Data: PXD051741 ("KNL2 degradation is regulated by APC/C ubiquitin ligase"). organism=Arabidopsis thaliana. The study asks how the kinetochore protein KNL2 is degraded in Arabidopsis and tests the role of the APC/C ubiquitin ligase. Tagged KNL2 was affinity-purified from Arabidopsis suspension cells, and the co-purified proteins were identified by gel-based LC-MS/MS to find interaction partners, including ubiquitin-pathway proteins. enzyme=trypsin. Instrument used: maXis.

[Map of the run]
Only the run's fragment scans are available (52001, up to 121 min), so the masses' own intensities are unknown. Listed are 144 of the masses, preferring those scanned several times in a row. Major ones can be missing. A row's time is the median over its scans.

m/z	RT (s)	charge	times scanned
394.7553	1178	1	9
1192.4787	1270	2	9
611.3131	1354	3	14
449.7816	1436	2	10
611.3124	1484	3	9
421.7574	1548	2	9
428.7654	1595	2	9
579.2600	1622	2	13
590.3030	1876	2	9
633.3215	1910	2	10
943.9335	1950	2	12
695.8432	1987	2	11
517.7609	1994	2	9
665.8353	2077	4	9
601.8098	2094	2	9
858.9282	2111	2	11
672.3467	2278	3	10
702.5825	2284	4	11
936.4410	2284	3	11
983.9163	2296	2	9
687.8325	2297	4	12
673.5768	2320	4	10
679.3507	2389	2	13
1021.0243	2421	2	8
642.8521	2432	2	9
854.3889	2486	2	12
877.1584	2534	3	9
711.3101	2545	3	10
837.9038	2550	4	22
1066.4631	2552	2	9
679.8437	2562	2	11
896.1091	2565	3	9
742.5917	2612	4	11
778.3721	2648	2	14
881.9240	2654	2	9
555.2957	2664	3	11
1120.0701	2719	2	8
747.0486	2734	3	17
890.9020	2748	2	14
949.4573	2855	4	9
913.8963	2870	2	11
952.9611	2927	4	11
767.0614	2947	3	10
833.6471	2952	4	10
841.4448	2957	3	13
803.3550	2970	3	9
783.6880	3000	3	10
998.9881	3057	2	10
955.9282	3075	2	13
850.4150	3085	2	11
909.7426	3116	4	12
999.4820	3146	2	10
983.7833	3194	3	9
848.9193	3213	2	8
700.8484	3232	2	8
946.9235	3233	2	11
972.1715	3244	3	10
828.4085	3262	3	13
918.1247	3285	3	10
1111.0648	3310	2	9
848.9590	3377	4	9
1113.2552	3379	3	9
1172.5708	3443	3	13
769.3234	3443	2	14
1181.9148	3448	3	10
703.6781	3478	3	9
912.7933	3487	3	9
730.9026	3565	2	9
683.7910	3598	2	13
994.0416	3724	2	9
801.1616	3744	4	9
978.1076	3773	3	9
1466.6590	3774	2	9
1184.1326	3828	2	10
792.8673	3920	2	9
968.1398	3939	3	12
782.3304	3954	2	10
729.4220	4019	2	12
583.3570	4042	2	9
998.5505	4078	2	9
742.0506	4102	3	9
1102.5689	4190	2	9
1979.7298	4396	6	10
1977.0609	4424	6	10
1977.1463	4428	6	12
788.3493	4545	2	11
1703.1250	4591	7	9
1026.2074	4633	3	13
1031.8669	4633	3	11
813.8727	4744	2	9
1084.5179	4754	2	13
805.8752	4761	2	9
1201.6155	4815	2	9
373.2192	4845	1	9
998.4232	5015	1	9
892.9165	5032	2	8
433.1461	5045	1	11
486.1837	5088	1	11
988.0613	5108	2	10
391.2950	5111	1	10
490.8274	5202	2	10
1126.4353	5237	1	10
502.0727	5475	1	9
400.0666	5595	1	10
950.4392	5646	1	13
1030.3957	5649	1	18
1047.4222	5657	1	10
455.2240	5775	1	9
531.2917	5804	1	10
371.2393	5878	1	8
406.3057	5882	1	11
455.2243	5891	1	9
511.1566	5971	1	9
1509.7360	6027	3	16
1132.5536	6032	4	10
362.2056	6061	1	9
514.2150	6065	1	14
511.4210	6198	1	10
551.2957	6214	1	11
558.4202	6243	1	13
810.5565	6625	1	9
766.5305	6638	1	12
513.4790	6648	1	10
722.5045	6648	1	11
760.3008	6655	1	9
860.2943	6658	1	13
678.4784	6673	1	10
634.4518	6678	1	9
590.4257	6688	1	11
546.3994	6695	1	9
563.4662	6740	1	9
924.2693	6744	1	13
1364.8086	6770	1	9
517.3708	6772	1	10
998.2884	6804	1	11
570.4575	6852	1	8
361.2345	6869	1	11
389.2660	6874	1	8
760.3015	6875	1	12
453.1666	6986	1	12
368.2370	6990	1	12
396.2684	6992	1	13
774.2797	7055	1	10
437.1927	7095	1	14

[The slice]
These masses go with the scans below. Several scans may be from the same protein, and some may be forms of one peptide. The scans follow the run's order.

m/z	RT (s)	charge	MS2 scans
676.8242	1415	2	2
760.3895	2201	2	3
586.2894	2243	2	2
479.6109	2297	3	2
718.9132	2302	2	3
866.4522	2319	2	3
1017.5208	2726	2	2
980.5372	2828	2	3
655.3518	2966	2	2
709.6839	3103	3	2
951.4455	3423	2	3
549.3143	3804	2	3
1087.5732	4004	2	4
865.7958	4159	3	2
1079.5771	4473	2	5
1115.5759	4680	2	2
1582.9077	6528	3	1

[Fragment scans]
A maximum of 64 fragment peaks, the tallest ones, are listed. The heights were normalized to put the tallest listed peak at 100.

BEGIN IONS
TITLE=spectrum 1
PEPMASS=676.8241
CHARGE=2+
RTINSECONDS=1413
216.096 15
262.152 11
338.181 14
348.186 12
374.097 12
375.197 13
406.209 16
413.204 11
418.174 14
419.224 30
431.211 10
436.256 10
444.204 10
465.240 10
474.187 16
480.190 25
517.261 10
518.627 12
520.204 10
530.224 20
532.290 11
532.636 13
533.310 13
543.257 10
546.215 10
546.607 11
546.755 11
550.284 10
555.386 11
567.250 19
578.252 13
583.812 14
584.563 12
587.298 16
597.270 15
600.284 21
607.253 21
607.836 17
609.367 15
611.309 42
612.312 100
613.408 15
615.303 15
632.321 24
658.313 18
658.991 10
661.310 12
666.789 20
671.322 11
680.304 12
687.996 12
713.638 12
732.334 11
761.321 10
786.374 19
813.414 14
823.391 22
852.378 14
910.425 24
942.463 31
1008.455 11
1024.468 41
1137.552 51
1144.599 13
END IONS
Top hit: SQLNSFQEASGGK (99%)
Source protein: Dihydrolipoyllysine-residue acetyltransferase component 2 of pyruvate dehydrogenase complex, mitochondrial (At3g13930, Q8RWN9)
Peak identities: y4 = 348.186, y5 = 419.224, y8 = 823.391, y9 = 910.425, y10 = 1024.468, y11 = 1137.552, b2 = 216.096, y7-H2O = 658.313

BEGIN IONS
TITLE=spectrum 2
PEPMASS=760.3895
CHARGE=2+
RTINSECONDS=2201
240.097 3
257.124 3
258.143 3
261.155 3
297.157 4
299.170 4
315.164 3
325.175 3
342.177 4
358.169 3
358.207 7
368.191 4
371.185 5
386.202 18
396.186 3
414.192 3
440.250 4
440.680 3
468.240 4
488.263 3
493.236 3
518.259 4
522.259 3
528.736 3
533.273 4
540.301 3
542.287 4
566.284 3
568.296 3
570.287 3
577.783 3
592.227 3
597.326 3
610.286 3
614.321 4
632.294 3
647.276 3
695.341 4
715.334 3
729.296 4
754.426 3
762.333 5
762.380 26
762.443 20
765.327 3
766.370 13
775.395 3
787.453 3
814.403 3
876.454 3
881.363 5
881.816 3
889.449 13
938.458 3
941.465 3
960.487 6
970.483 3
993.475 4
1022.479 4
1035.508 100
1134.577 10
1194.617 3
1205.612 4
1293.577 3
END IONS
Top hit: VSQAVPYLESAAER (90%)
Source protein: Glutamyl-tRNA reductase (AT9943_LOCUS8175, A0A7G2EGJ3)
Peak identities: y5 = 533.273, y7 = 775.395, y8 = 938.458, y9 = 1035.508, y9^2 = 518.259, y10 = 1134.577, y11 = 1205.612, b3 = 315.164, b4 = 386.202, y3-NH3 = 358.169, b3-H2O = 297.157, b4-H2O = 368.191, b5-NH3 = 468.240, b9-NH3 = 970.483, a4 = 358.207, QAV internal = 299.170

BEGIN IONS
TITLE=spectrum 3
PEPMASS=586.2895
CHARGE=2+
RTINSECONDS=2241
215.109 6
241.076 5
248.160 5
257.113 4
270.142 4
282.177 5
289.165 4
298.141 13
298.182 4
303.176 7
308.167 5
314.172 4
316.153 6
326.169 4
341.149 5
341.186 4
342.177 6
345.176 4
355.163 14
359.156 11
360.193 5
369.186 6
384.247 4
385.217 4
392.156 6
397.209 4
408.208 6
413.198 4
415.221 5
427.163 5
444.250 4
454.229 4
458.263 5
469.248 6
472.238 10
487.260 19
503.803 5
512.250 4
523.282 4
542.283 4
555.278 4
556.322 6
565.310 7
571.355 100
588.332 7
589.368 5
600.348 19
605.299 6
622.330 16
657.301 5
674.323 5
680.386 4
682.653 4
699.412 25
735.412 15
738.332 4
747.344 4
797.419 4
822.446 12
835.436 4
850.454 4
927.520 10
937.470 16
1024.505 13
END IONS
Top hit: FSDSLGYLNR (99%)
Source protein: Glutamyl-tRNA reductase (AT9943_LOCUS8175, A0A7G2EGJ3)
Peak identities: y2 = 289.165, y4 = 565.310, y5 = 622.330, y6 = 735.412, y7 = 822.446, y8 = 937.470, y8^2 = 469.248, y9 = 1024.505, y3-NH3 = 385.217, y5-NH3 = 605.299

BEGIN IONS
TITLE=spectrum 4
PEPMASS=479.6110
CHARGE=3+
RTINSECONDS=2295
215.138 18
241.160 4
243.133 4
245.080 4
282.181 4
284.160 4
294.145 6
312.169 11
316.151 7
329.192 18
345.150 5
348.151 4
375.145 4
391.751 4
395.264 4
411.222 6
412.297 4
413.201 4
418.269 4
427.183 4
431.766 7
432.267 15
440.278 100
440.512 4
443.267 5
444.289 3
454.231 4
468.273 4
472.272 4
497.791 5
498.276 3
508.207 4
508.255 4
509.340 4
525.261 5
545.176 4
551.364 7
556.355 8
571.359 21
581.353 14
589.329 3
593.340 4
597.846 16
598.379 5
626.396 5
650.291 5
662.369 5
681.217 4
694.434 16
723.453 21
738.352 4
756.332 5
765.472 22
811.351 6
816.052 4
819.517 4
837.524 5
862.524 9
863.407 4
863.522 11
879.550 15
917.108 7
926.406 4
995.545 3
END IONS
Top hit: IESLDPALLRPGR (99%)
Source protein: 26S proteasome regulatory subunit 4 homolog A (RPT2A, Q9SZD4) (or a close relative)
Peak identities: y3 = 329.192, y5 = 598.379, y7^2 = 391.751, y8 = 879.550, y8^2 = 440.278, y9^2 = 497.791, y11^2 = 597.846, y12^2 = 662.369, b2 = 243.133, y3-NH3 = 312.169, y5-NH3 = 581.353, y6-NH3 = 694.434, y7-NH3 = 765.472, y8-NH3 = 862.524, y8-NH3^2 = 431.766, a2 = 215.138, PAL internal = 282.181, SLD internal = 316.151, PALL internal = 395.264, SLDP internal = 413.201, PALLR internal = 551.364

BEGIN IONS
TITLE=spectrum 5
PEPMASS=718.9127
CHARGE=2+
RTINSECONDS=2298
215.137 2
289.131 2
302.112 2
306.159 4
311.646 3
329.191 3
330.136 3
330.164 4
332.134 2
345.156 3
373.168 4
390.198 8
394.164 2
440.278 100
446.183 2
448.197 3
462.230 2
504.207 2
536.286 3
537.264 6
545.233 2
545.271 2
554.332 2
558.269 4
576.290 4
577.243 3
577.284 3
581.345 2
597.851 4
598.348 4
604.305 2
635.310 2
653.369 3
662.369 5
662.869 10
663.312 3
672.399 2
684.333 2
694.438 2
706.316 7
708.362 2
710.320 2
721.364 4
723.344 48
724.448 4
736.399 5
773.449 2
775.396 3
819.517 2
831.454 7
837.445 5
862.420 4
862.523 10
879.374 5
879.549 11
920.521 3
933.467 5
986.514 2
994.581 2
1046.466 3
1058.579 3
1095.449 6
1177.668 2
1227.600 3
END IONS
Same neutral mass as scan 4, in a different charge state and at about the same time. The peaks in common include that scan's y3, y8, y8^2, y11^2 and y12^2.
Top hit: IESLDPALLRPGR (99%)
Source protein: 26S proteasome regulatory subunit 4 homolog A (RPT2A, Q9SZD4) (or a close relative)
Peak identities: y3 = 329.191, y8 = 879.549, y8^2 = 440.278, y9 = 994.581, y10^2 = 554.332, y11^2 = 597.851, y12^2 = 662.369, b3 = 330.164, b5 = 558.269, y5-NH3 = 581.345, y6-NH3 = 694.438, y8-NH3 = 862.523, y11-NH3 = 1177.668, y12-H2O^2 = 653.369, a2 = 215.137, y11^2 iso1 = 598.348

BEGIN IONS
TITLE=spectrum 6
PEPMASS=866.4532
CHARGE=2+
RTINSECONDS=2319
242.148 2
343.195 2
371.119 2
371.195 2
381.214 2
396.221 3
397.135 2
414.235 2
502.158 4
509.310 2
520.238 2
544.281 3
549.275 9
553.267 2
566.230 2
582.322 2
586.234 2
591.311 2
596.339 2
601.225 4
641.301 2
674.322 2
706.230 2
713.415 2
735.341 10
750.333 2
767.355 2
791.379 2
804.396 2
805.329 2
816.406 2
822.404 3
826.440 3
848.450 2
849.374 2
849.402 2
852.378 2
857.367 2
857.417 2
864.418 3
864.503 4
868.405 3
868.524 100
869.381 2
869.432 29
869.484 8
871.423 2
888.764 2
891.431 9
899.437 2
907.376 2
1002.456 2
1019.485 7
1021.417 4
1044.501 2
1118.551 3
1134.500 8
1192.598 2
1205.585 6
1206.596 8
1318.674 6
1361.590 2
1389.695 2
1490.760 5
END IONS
Top hit: LQTAISVQGVGEPYNR (99%)
Source protein: UMP kinase (At3g10030, Q94JR1)
Peak identities: y4 = 549.275, y6 = 735.341, y8 = 891.431, y9 = 1019.485, y10 = 1118.551, y11 = 1205.585, y12 = 1318.674, y13 = 1389.695, y14 = 1490.760, b2 = 242.148, b3 = 343.195, b4 = 414.235, b7 = 713.415, y7-H2O = 816.406, y9-NH3 = 1002.456, b4-H2O = 396.221, b5-H2O = 509.310, b6-H2O = 596.339, y11 iso1 = 1206.596

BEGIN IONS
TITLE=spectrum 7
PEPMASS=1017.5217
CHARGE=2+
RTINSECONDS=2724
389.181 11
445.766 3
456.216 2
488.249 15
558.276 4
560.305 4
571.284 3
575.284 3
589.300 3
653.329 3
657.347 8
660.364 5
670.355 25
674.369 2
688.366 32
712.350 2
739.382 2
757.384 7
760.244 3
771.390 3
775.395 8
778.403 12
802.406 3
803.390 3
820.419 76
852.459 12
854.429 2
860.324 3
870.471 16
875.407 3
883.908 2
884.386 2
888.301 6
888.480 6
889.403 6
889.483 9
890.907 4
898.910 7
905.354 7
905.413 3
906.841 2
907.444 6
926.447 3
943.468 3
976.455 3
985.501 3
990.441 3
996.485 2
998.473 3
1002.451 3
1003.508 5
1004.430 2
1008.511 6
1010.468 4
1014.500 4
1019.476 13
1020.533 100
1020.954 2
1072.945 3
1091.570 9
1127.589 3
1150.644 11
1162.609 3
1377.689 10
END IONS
Top hit: LSELDVNTAALEGTSSTVAR (90%)
Source protein: DNA-directed RNA polymerase I subunit rpa49 (AN1_LOCUS12753, A0A654F700)
Peak identities: y8 = 778.403, y9 = 907.444, y10 = 1020.533, y11 = 1091.570, y12 = 1162.609, y14 = 1377.689, b5 = 558.276, b6 = 657.347, b7 = 771.390, b9 = 943.468, b10 = 1014.500, b11 = 1127.589, y10-NH3 = 1003.508, b8-H2O = 854.429, b9-NH3 = 926.447, b10-H2O = 996.485, precursor-H2O^2 = 1008.511

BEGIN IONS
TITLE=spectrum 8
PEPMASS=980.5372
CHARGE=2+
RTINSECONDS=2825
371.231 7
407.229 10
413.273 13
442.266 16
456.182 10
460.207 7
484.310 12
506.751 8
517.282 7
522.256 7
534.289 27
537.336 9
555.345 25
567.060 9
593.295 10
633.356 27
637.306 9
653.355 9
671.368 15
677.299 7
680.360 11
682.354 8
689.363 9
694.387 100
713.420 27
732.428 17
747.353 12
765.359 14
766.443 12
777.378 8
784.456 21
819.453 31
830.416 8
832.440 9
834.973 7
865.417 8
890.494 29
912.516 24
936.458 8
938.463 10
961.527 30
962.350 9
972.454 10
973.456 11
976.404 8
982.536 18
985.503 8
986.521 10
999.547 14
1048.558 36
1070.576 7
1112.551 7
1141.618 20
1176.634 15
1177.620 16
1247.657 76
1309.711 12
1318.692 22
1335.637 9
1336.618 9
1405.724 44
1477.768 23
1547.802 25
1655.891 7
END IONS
Top hit: LSLVAASAAQSAASVVQTGTK (99%)
Source protein: Probable ADP-ribosylation factor GTPase-activating protein AGD6 (AGD6, Q9M354)
Peak identities: y5 = 534.289, y6 = 633.356, y7 = 732.428, y8 = 819.453, y9 = 890.494, y10 = 961.527, y11 = 1048.558, y12 = 1176.634, y13 = 1247.657, y14 = 1318.692, y15 = 1405.724, y17 = 1547.802, b4 = 413.273, b5 = 484.310, b6 = 555.345, b8 = 713.420, b9 = 784.456, b10 = 912.516, b11 = 999.547, b12 = 1070.576, b13 = 1141.618, b18 = 1655.891, b6-H2O = 537.336, b9-H2O = 766.443, b15-H2O = 1309.711, SLVA internal = 371.231

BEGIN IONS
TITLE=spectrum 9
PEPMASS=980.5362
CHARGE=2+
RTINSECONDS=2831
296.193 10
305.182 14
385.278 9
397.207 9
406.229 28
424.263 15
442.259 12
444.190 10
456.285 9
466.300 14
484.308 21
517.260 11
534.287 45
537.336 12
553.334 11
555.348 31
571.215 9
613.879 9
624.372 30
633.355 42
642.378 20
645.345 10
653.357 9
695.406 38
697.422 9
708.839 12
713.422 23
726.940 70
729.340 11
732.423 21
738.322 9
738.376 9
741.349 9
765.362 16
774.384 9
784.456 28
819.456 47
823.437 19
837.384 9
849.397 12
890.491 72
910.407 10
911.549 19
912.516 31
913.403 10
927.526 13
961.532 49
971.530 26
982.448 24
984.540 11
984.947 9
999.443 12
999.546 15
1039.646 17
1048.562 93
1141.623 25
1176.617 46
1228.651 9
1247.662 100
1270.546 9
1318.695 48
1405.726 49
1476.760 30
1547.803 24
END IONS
Same precursor as scan 8 and at about the same time. The peaks in common include that scan's y9, y10, y11, y12, y13, y14, y15 and y17.
Top hit: LSLVAASAAQSAASVVQTGTK (99%)
Source protein: Probable ADP-ribosylation factor GTPase-activating protein AGD6 (AGD6, Q9M354)
Peak identities: y3 = 305.182, y4 = 406.229, y5 = 534.287, y6 = 633.355, y7 = 732.423, y8 = 819.456, y9 = 890.491, y10 = 961.532, y11 = 1048.562, y12 = 1176.617, y13 = 1247.662, y14 = 1318.695, y15 = 1405.726, y16 = 1476.760, y17 = 1547.803, b5 = 484.308, b6 = 555.348, b7 = 642.378, b8 = 713.422, b9 = 784.456, b10 = 912.516, b11 = 999.546, b13 = 1141.623, b14 = 1228.651, y5-NH3 = 517.260, b3-H2O = 296.193, b5-H2O = 466.300, b6-H2O = 537.336, b7-H2O = 624.372, b8-H2O = 695.406, precursor-H2O^2 = 971.530

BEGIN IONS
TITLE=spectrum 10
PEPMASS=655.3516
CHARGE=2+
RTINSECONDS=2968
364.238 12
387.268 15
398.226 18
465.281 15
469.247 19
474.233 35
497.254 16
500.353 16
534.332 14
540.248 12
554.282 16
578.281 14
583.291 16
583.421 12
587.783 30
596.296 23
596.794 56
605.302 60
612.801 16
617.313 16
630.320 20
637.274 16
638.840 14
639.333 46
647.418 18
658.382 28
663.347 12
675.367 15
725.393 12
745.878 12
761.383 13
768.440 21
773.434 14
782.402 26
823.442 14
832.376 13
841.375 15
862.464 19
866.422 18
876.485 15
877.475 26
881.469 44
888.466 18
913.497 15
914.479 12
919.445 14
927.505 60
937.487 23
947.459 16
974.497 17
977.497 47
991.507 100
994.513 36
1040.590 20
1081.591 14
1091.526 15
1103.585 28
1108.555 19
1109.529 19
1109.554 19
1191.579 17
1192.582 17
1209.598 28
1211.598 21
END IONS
Top hit: DISLVSFQSVSK (90%)
Source protein: Alanine aminotransferase 2, mitochondrial (ALAAT2, Q9LDV4)
Peak identities: y7 = 782.402, y8 = 881.469, y10 = 1081.591, b9 = 977.497

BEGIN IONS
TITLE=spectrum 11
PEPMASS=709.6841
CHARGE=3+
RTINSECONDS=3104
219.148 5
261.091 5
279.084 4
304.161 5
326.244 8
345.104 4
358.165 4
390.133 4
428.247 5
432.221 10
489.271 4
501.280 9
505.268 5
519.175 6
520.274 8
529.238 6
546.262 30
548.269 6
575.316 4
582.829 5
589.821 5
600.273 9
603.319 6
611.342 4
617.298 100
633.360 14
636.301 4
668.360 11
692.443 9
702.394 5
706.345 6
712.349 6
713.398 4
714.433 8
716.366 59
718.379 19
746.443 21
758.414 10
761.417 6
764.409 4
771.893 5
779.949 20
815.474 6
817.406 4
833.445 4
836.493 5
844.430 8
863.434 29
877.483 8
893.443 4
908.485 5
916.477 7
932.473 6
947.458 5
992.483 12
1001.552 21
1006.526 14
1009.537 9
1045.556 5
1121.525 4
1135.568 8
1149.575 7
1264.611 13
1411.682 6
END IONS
Top hit: IKDYLLMEEEFVANQER (99%)
Source protein: 26S proteasome regulatory subunit 4 homolog A (RPT2A, Q9SZD4) (or a close relative)
Peak identities: y2 = 304.161, y3 = 432.221, y4 = 546.262, y5 = 617.298, y6 = 716.366, y7 = 863.434, y8 = 992.483, y9 = 1121.525, b4 = 520.274, b5 = 633.360, b6 = 746.443, b7 = 877.483, b8 = 1006.526, b9 = 1135.568, b10 = 1264.611, b11 = 1411.682, b11^2 = 706.345, y4-NH3 = 529.238, y5-NH3 = 600.273, ME internal = 261.091, MEE internal = 390.133, DYLL internal = 505.268, MEEE internal = 519.175
Probable co-eluting peptide: M[Oxidation]MMTFSVFPSPK, charge 2, m/z 709.83; its peaks: b2 = 279.084, y4 = 428.247, y5 = 575.316, y7 = 761.417, y8 = 908.485, y9 = 1009.537

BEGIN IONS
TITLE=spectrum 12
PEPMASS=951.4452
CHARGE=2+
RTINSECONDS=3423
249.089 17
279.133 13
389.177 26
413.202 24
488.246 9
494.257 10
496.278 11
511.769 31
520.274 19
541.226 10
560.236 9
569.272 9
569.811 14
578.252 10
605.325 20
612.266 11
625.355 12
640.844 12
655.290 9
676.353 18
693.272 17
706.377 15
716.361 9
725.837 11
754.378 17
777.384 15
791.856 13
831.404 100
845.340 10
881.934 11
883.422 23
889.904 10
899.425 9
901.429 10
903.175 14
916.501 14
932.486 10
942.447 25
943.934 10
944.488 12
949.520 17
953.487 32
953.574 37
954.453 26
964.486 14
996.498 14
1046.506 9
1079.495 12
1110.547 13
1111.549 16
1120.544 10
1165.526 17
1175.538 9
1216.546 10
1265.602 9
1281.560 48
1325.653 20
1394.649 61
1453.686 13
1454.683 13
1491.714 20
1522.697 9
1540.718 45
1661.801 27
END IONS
Top hit: M[Oxidation]TLSEDVNLEEFVMTK (99%)
Source protein: 26S proteasome regulatory subunit 4 homolog A (RPT2A, Q9SZD4)
Peak identities: y6 = 754.378, y7 = 883.422, y8 = 996.498, y9 = 1110.547, y12 = 1453.686, y13 = 1540.718, b2 = 249.089, b5 = 578.252, b6 = 693.272, y13-H2O = 1522.697, b5-H2O = 560.236, precursor-H2O^2 = 942.447, y9 iso1 = 1111.549, y12 iso1 = 1454.683

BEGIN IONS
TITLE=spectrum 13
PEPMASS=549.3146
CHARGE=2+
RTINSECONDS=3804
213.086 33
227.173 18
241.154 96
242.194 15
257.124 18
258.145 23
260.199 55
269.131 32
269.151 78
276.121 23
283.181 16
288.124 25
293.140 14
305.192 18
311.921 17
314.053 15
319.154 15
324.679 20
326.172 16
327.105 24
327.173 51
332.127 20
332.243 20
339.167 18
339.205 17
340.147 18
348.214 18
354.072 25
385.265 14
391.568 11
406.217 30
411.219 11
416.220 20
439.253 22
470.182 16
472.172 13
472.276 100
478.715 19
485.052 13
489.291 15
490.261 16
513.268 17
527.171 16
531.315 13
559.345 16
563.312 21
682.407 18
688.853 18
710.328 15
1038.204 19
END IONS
Top hit: [Delta:H(2)C(2)]-IEFPLPDIK (90%)
Source protein: 26S proteasome regulatory subunit 4 homolog A (RPT2A, Q9SZD4) (or a close relative)
Peak identities: y2 = 260.199, y4 = 472.276, y6 = 682.407, b2 = 269.151, b3 = 416.220, b4 = 513.268, a2 = 241.154, LPD internal = 326.172, LPDI internal = 439.253

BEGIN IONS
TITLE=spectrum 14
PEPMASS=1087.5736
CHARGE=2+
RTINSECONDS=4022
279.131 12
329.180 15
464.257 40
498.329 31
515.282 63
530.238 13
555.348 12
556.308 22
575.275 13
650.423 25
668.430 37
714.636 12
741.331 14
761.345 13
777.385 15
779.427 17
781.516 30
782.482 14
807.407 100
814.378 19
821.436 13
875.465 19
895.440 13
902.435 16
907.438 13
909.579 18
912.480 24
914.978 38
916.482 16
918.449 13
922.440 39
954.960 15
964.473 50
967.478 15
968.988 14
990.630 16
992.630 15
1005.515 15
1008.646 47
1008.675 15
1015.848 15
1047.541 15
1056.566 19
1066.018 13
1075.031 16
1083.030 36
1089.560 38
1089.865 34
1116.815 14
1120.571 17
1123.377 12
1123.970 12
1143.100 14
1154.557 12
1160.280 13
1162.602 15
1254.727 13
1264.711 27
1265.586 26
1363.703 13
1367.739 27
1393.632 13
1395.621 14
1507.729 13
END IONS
Top hit: VLSVVGILQDEVDPM[Oxidation]VSVMK (90%)
Source protein: 26S proteasome regulatory subunit 4 homolog A (RPT2A, Q9SZD4) (or a close relative)
Peak identities: y4 = 464.257, y7 = 807.407, y8 = 922.440, y11 = 1265.586, y12 = 1393.632, b5 = 498.329, b6 = 555.348, b7 = 668.430, b8 = 781.516, b9 = 909.579, b13 = 1367.739, b7-H2O = 650.423

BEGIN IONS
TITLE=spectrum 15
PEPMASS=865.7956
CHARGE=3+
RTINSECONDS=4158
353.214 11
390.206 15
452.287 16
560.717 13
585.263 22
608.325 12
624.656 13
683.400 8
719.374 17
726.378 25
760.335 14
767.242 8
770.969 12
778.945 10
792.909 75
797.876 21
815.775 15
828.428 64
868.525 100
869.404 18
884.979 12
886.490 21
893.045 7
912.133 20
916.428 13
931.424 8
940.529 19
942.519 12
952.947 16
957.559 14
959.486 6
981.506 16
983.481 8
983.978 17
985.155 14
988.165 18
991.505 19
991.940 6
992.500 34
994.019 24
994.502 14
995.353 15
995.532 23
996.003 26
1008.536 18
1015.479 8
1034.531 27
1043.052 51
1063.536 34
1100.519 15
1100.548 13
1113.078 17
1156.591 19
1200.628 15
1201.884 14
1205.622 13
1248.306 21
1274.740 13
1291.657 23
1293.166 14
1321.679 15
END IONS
Top hit: GLISVEDLLAPLEGQPGFNDLNKR (90%)
Source protein: Uncharacterized protein (AXX17_At4g03010, A0A178V0R0)
Peak identities: y14^2 = 792.909, y15^2 = 828.428, y16^2 = 884.979, y19^2 = 1063.536, y20^2 = 1113.078, y21^2 = 1156.591, b9 = 940.529, b4-H2O = 353.214, b5-H2O = 452.287

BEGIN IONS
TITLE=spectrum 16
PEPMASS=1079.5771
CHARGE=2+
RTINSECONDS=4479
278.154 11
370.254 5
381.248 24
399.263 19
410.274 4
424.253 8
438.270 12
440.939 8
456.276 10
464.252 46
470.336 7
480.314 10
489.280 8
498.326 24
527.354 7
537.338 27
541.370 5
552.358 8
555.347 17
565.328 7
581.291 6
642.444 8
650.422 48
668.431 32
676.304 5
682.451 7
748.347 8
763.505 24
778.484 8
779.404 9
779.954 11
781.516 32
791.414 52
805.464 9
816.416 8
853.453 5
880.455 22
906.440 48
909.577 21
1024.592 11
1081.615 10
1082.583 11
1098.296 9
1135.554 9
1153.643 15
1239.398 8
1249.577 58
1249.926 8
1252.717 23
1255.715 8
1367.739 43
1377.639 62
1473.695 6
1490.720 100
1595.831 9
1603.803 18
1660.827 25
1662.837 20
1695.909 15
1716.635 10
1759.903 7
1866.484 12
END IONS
Against scan 14, this peptide measures about 15.99 Da lighter. Recurring here: that scan's b5, b6, b7, b8, b9, b13 and y4. Moved by the same mass: scan 14's y7 to 791.414, y8 to 906.440, y11 to 1249.577, y12 to 1377.639.
Top hit: VLSVVGILQDEVDPMVSVMK (99%)
Source protein: 26S proteasome regulatory subunit 4 homolog A (RPT2A, Q9SZD4) (or a close relative)
Peak identities: y2 = 278.154, y4 = 464.252, y7 = 791.414, y8 = 906.440, y11 = 1249.577, y12 = 1377.639, y13 = 1490.720, y14 = 1603.803, y15 = 1660.827, y16 = 1759.903, y16^2 = 880.455, b4 = 399.263, b5 = 498.326, b6 = 555.347, b7 = 668.431, b8 = 781.516, b9 = 909.577, b10 = 1024.592, b11 = 1153.643, b12 = 1252.717, b13 = 1367.739, b15 = 1595.831, y13-NH3 = 1473.695, b4-H2O = 381.248, b5-H2O = 480.314, b6-H2O = 537.338, b7-H2O = 650.422, b8-H2O = 763.505, a5 = 470.336, a6 = 527.354

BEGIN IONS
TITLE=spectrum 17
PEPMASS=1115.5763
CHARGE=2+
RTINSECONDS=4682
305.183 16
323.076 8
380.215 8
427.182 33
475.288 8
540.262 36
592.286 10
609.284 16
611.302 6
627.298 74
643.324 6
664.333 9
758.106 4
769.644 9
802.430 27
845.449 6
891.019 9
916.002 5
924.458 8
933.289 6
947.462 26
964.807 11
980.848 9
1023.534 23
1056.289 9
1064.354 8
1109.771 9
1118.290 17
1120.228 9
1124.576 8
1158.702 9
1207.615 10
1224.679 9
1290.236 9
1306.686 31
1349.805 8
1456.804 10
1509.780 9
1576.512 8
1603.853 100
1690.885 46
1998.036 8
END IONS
Top hit: [Delta:H(2)C(2)]-VADDLSPSIVFIDEIDAVGTK (40%)
Source protein: 26S proteasome regulatory subunit 4 homolog A (RPT2A, Q9SZD4) (or a close relative), if the peptide is right
Peak identities: y3 = 305.183, y5 = 475.288, y9 = 947.462, y11 = 1207.615, y12 = 1306.686, y15 = 1603.853, y15^2 = 802.430, y16 = 1690.885, b4 = 427.182, b5 = 540.262, b6 = 627.298, b9 = 924.458, b10 = 1023.534, b6-H2O = 609.284

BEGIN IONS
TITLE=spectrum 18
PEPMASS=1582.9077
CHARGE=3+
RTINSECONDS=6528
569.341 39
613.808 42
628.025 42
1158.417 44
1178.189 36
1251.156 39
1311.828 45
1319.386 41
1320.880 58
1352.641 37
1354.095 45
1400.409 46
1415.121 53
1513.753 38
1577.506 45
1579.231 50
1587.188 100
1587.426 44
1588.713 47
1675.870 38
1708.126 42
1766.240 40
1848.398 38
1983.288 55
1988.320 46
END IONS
Top hit: no peptide assigned

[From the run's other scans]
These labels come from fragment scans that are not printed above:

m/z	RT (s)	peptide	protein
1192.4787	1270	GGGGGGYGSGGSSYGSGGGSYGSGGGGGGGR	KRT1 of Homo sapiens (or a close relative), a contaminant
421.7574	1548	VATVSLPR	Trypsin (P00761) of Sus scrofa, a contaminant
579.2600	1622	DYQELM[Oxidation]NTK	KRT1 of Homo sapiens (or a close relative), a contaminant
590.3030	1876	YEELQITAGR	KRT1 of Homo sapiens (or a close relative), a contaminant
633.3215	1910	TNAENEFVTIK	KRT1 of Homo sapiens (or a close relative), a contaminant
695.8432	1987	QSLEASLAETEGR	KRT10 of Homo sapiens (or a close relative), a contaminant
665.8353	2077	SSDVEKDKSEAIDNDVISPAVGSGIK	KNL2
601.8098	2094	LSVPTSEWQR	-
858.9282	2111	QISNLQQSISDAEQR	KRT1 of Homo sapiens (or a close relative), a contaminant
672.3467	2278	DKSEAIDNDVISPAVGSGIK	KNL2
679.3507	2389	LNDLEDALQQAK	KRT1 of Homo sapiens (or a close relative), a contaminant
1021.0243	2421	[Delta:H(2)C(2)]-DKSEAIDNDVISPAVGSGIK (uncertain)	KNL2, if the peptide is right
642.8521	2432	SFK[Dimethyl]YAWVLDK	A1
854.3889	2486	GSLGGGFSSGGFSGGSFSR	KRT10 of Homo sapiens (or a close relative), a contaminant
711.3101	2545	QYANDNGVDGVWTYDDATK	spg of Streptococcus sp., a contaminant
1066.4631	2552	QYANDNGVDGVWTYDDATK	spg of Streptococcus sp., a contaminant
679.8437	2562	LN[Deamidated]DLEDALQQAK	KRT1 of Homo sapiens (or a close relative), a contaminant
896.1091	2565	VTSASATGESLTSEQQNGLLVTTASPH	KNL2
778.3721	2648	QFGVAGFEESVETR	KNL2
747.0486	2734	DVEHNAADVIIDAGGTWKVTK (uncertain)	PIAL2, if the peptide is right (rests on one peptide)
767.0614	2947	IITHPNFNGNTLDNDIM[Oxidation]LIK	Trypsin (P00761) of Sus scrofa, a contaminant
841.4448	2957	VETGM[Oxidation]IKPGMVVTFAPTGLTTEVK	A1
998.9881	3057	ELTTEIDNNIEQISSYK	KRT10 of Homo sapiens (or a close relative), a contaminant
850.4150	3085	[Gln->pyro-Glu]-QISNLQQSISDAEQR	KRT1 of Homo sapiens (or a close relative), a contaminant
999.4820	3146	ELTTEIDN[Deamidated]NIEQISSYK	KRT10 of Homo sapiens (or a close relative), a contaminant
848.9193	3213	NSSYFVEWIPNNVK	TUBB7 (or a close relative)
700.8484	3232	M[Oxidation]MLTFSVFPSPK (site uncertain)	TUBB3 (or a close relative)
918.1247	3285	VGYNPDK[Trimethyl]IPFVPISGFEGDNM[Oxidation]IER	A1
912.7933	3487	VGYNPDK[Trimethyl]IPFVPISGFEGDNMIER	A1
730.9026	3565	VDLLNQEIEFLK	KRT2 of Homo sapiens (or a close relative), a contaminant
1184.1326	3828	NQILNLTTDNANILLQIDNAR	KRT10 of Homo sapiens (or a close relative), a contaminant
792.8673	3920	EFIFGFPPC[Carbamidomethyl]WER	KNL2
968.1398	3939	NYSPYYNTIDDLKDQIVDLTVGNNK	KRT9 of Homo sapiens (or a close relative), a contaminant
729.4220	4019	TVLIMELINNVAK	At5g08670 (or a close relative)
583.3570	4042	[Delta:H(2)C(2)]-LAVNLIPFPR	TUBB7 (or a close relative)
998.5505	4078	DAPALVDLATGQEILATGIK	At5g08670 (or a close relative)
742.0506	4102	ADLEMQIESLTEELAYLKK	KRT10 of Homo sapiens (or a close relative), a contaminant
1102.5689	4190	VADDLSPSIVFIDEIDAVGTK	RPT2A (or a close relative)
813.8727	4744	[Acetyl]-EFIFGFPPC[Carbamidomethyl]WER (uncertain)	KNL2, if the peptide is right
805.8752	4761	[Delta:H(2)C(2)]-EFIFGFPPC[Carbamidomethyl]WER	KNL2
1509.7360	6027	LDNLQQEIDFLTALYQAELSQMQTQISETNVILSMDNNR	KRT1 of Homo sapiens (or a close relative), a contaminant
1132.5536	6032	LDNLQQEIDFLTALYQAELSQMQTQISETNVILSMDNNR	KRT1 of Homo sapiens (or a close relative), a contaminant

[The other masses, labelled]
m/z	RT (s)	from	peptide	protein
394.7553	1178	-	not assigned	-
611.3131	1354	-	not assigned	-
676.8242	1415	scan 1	SQLNSFQEASGGK	At3g13930
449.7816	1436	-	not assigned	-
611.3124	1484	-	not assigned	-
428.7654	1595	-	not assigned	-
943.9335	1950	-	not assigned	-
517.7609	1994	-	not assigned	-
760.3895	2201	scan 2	VSQAVPYLESAAER	Glutamyl-tRNA reductase (A0A7G2EGJ3)
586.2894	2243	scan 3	FSDSLGYLNR	Glutamyl-tRNA reductase (A0A7G2EGJ3)
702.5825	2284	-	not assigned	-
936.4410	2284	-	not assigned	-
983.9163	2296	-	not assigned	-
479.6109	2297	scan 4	IESLDPALLRPGR	RPT2A (or a close relative)
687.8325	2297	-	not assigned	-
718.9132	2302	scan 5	IESLDPALLRPGR	RPT2A (or a close relative)
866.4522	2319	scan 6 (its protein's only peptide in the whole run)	LQTAISVQGVGEPYNR	UMP kinase (Q94JR1) (rests on one peptide)
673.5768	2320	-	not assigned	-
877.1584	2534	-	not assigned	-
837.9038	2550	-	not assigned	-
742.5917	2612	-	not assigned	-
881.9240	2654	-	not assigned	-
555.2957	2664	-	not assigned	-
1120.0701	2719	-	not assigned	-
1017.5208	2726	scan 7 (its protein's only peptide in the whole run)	LSELDVNTAALEGTSSTVAR	DNA-directed RNA polymerase I subunit rpa49 (A0A654F700) (rests on one peptide)
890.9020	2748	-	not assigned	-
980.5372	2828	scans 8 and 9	LSLVAASAAQSAASVVQTGTK	AGD6
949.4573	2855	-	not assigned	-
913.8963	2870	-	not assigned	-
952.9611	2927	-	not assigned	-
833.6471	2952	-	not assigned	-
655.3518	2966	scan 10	DISLVSFQSVSK	ALAAT2
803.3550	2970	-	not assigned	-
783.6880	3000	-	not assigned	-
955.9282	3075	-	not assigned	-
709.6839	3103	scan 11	IKDYLLMEEEFVANQER	RPT2A (or a close relative)
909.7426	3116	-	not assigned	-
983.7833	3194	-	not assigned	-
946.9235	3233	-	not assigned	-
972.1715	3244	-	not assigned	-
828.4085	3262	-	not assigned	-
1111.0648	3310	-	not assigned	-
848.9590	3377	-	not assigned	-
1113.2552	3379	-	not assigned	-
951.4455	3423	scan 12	M[Oxidation]TLSEDVNLEEFVMTK	RPT2A
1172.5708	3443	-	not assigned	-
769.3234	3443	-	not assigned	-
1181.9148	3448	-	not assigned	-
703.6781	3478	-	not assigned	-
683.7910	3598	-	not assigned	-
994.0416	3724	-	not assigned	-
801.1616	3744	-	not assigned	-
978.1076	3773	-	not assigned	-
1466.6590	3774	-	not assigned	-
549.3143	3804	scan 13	[Delta:H(2)C(2)]-IEFPLPDIK	RPT2A (or a close relative)
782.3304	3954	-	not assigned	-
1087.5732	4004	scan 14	VLSVVGILQDEVDPM[Oxidation]VSVMK	RPT2A (or a close relative)
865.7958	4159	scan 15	GLISVEDLLAPLEGQPGFNDLNKR	Uncharacterized protein (A0A178V0R0)
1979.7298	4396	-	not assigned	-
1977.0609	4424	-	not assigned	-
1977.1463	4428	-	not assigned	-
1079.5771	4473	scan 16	VLSVVGILQDEVDPMVSVMK	RPT2A (or a close relative)
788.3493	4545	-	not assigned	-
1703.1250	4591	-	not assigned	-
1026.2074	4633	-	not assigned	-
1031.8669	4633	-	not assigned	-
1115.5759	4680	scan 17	[Delta:H(2)C(2)]-VADDLSPSIVFIDEIDAVGTK (only a guess)	RPT2A (or a close relative), if the peptide is right
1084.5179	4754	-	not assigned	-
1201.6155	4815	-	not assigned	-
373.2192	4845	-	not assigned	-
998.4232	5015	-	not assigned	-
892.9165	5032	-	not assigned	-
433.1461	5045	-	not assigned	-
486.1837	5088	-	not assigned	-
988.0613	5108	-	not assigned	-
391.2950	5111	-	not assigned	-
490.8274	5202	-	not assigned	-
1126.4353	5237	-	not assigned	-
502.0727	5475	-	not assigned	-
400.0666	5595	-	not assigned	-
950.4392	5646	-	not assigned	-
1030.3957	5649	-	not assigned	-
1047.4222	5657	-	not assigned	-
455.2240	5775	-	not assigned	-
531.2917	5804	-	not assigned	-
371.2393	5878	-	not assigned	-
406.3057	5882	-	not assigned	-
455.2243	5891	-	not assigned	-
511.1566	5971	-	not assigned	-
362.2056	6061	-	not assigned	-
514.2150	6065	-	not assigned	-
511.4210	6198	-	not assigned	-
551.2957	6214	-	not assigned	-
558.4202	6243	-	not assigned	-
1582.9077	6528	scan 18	not assigned	-
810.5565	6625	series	probably an ethoxylated polymer, in a series 44.026 Da apart in neutral mass	-
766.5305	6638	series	probably an ethoxylated polymer, in a series 44.026 Da apart in neutral mass	-
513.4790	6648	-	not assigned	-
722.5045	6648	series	probably an ethoxylated polymer, in a series 44.026 Da apart in neutral mass	-
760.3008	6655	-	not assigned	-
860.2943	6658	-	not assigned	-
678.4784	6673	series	probably an ethoxylated polymer, in a series 44.026 Da apart in neutral mass	-
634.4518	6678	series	probably an ethoxylated polymer, in a series 44.026 Da apart in neutral mass	-
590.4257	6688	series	probably an ethoxylated polymer, in a series 44.026 Da apart in neutral mass	-
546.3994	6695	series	probably an ethoxylated polymer, in a series 44.026 Da apart in neutral mass	-
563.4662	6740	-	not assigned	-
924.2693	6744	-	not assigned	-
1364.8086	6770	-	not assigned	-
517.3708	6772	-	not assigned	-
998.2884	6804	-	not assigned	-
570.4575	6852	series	probably an ethoxylated polymer, in a series 44.026 Da apart in neutral mass	-
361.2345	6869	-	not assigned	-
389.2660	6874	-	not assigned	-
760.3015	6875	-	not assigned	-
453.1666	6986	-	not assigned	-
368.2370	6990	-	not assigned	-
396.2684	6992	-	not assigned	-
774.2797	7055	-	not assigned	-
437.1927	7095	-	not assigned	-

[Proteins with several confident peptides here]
- Scans 2 and 3: 2 peptides of Glutamyl-tRNA reductase (AT9943_LOCUS8175, A0A7G2EGJ3). These scans cover residues 711-720 and 1005-1018 of its 1151 residues.
- Scans 4, 5, 11, 12, 13, 14 and 16: 5 peptides of 26S proteasome regulatory subunit 4 homolog A (RPT2A, Q9SZD4). These scans cover residues 71-87, 159-178, 337-349, 354-362 and 375-390 of its 443 residues. 4 of the peptides could also come from a close relative. Scan 17 may belong here too.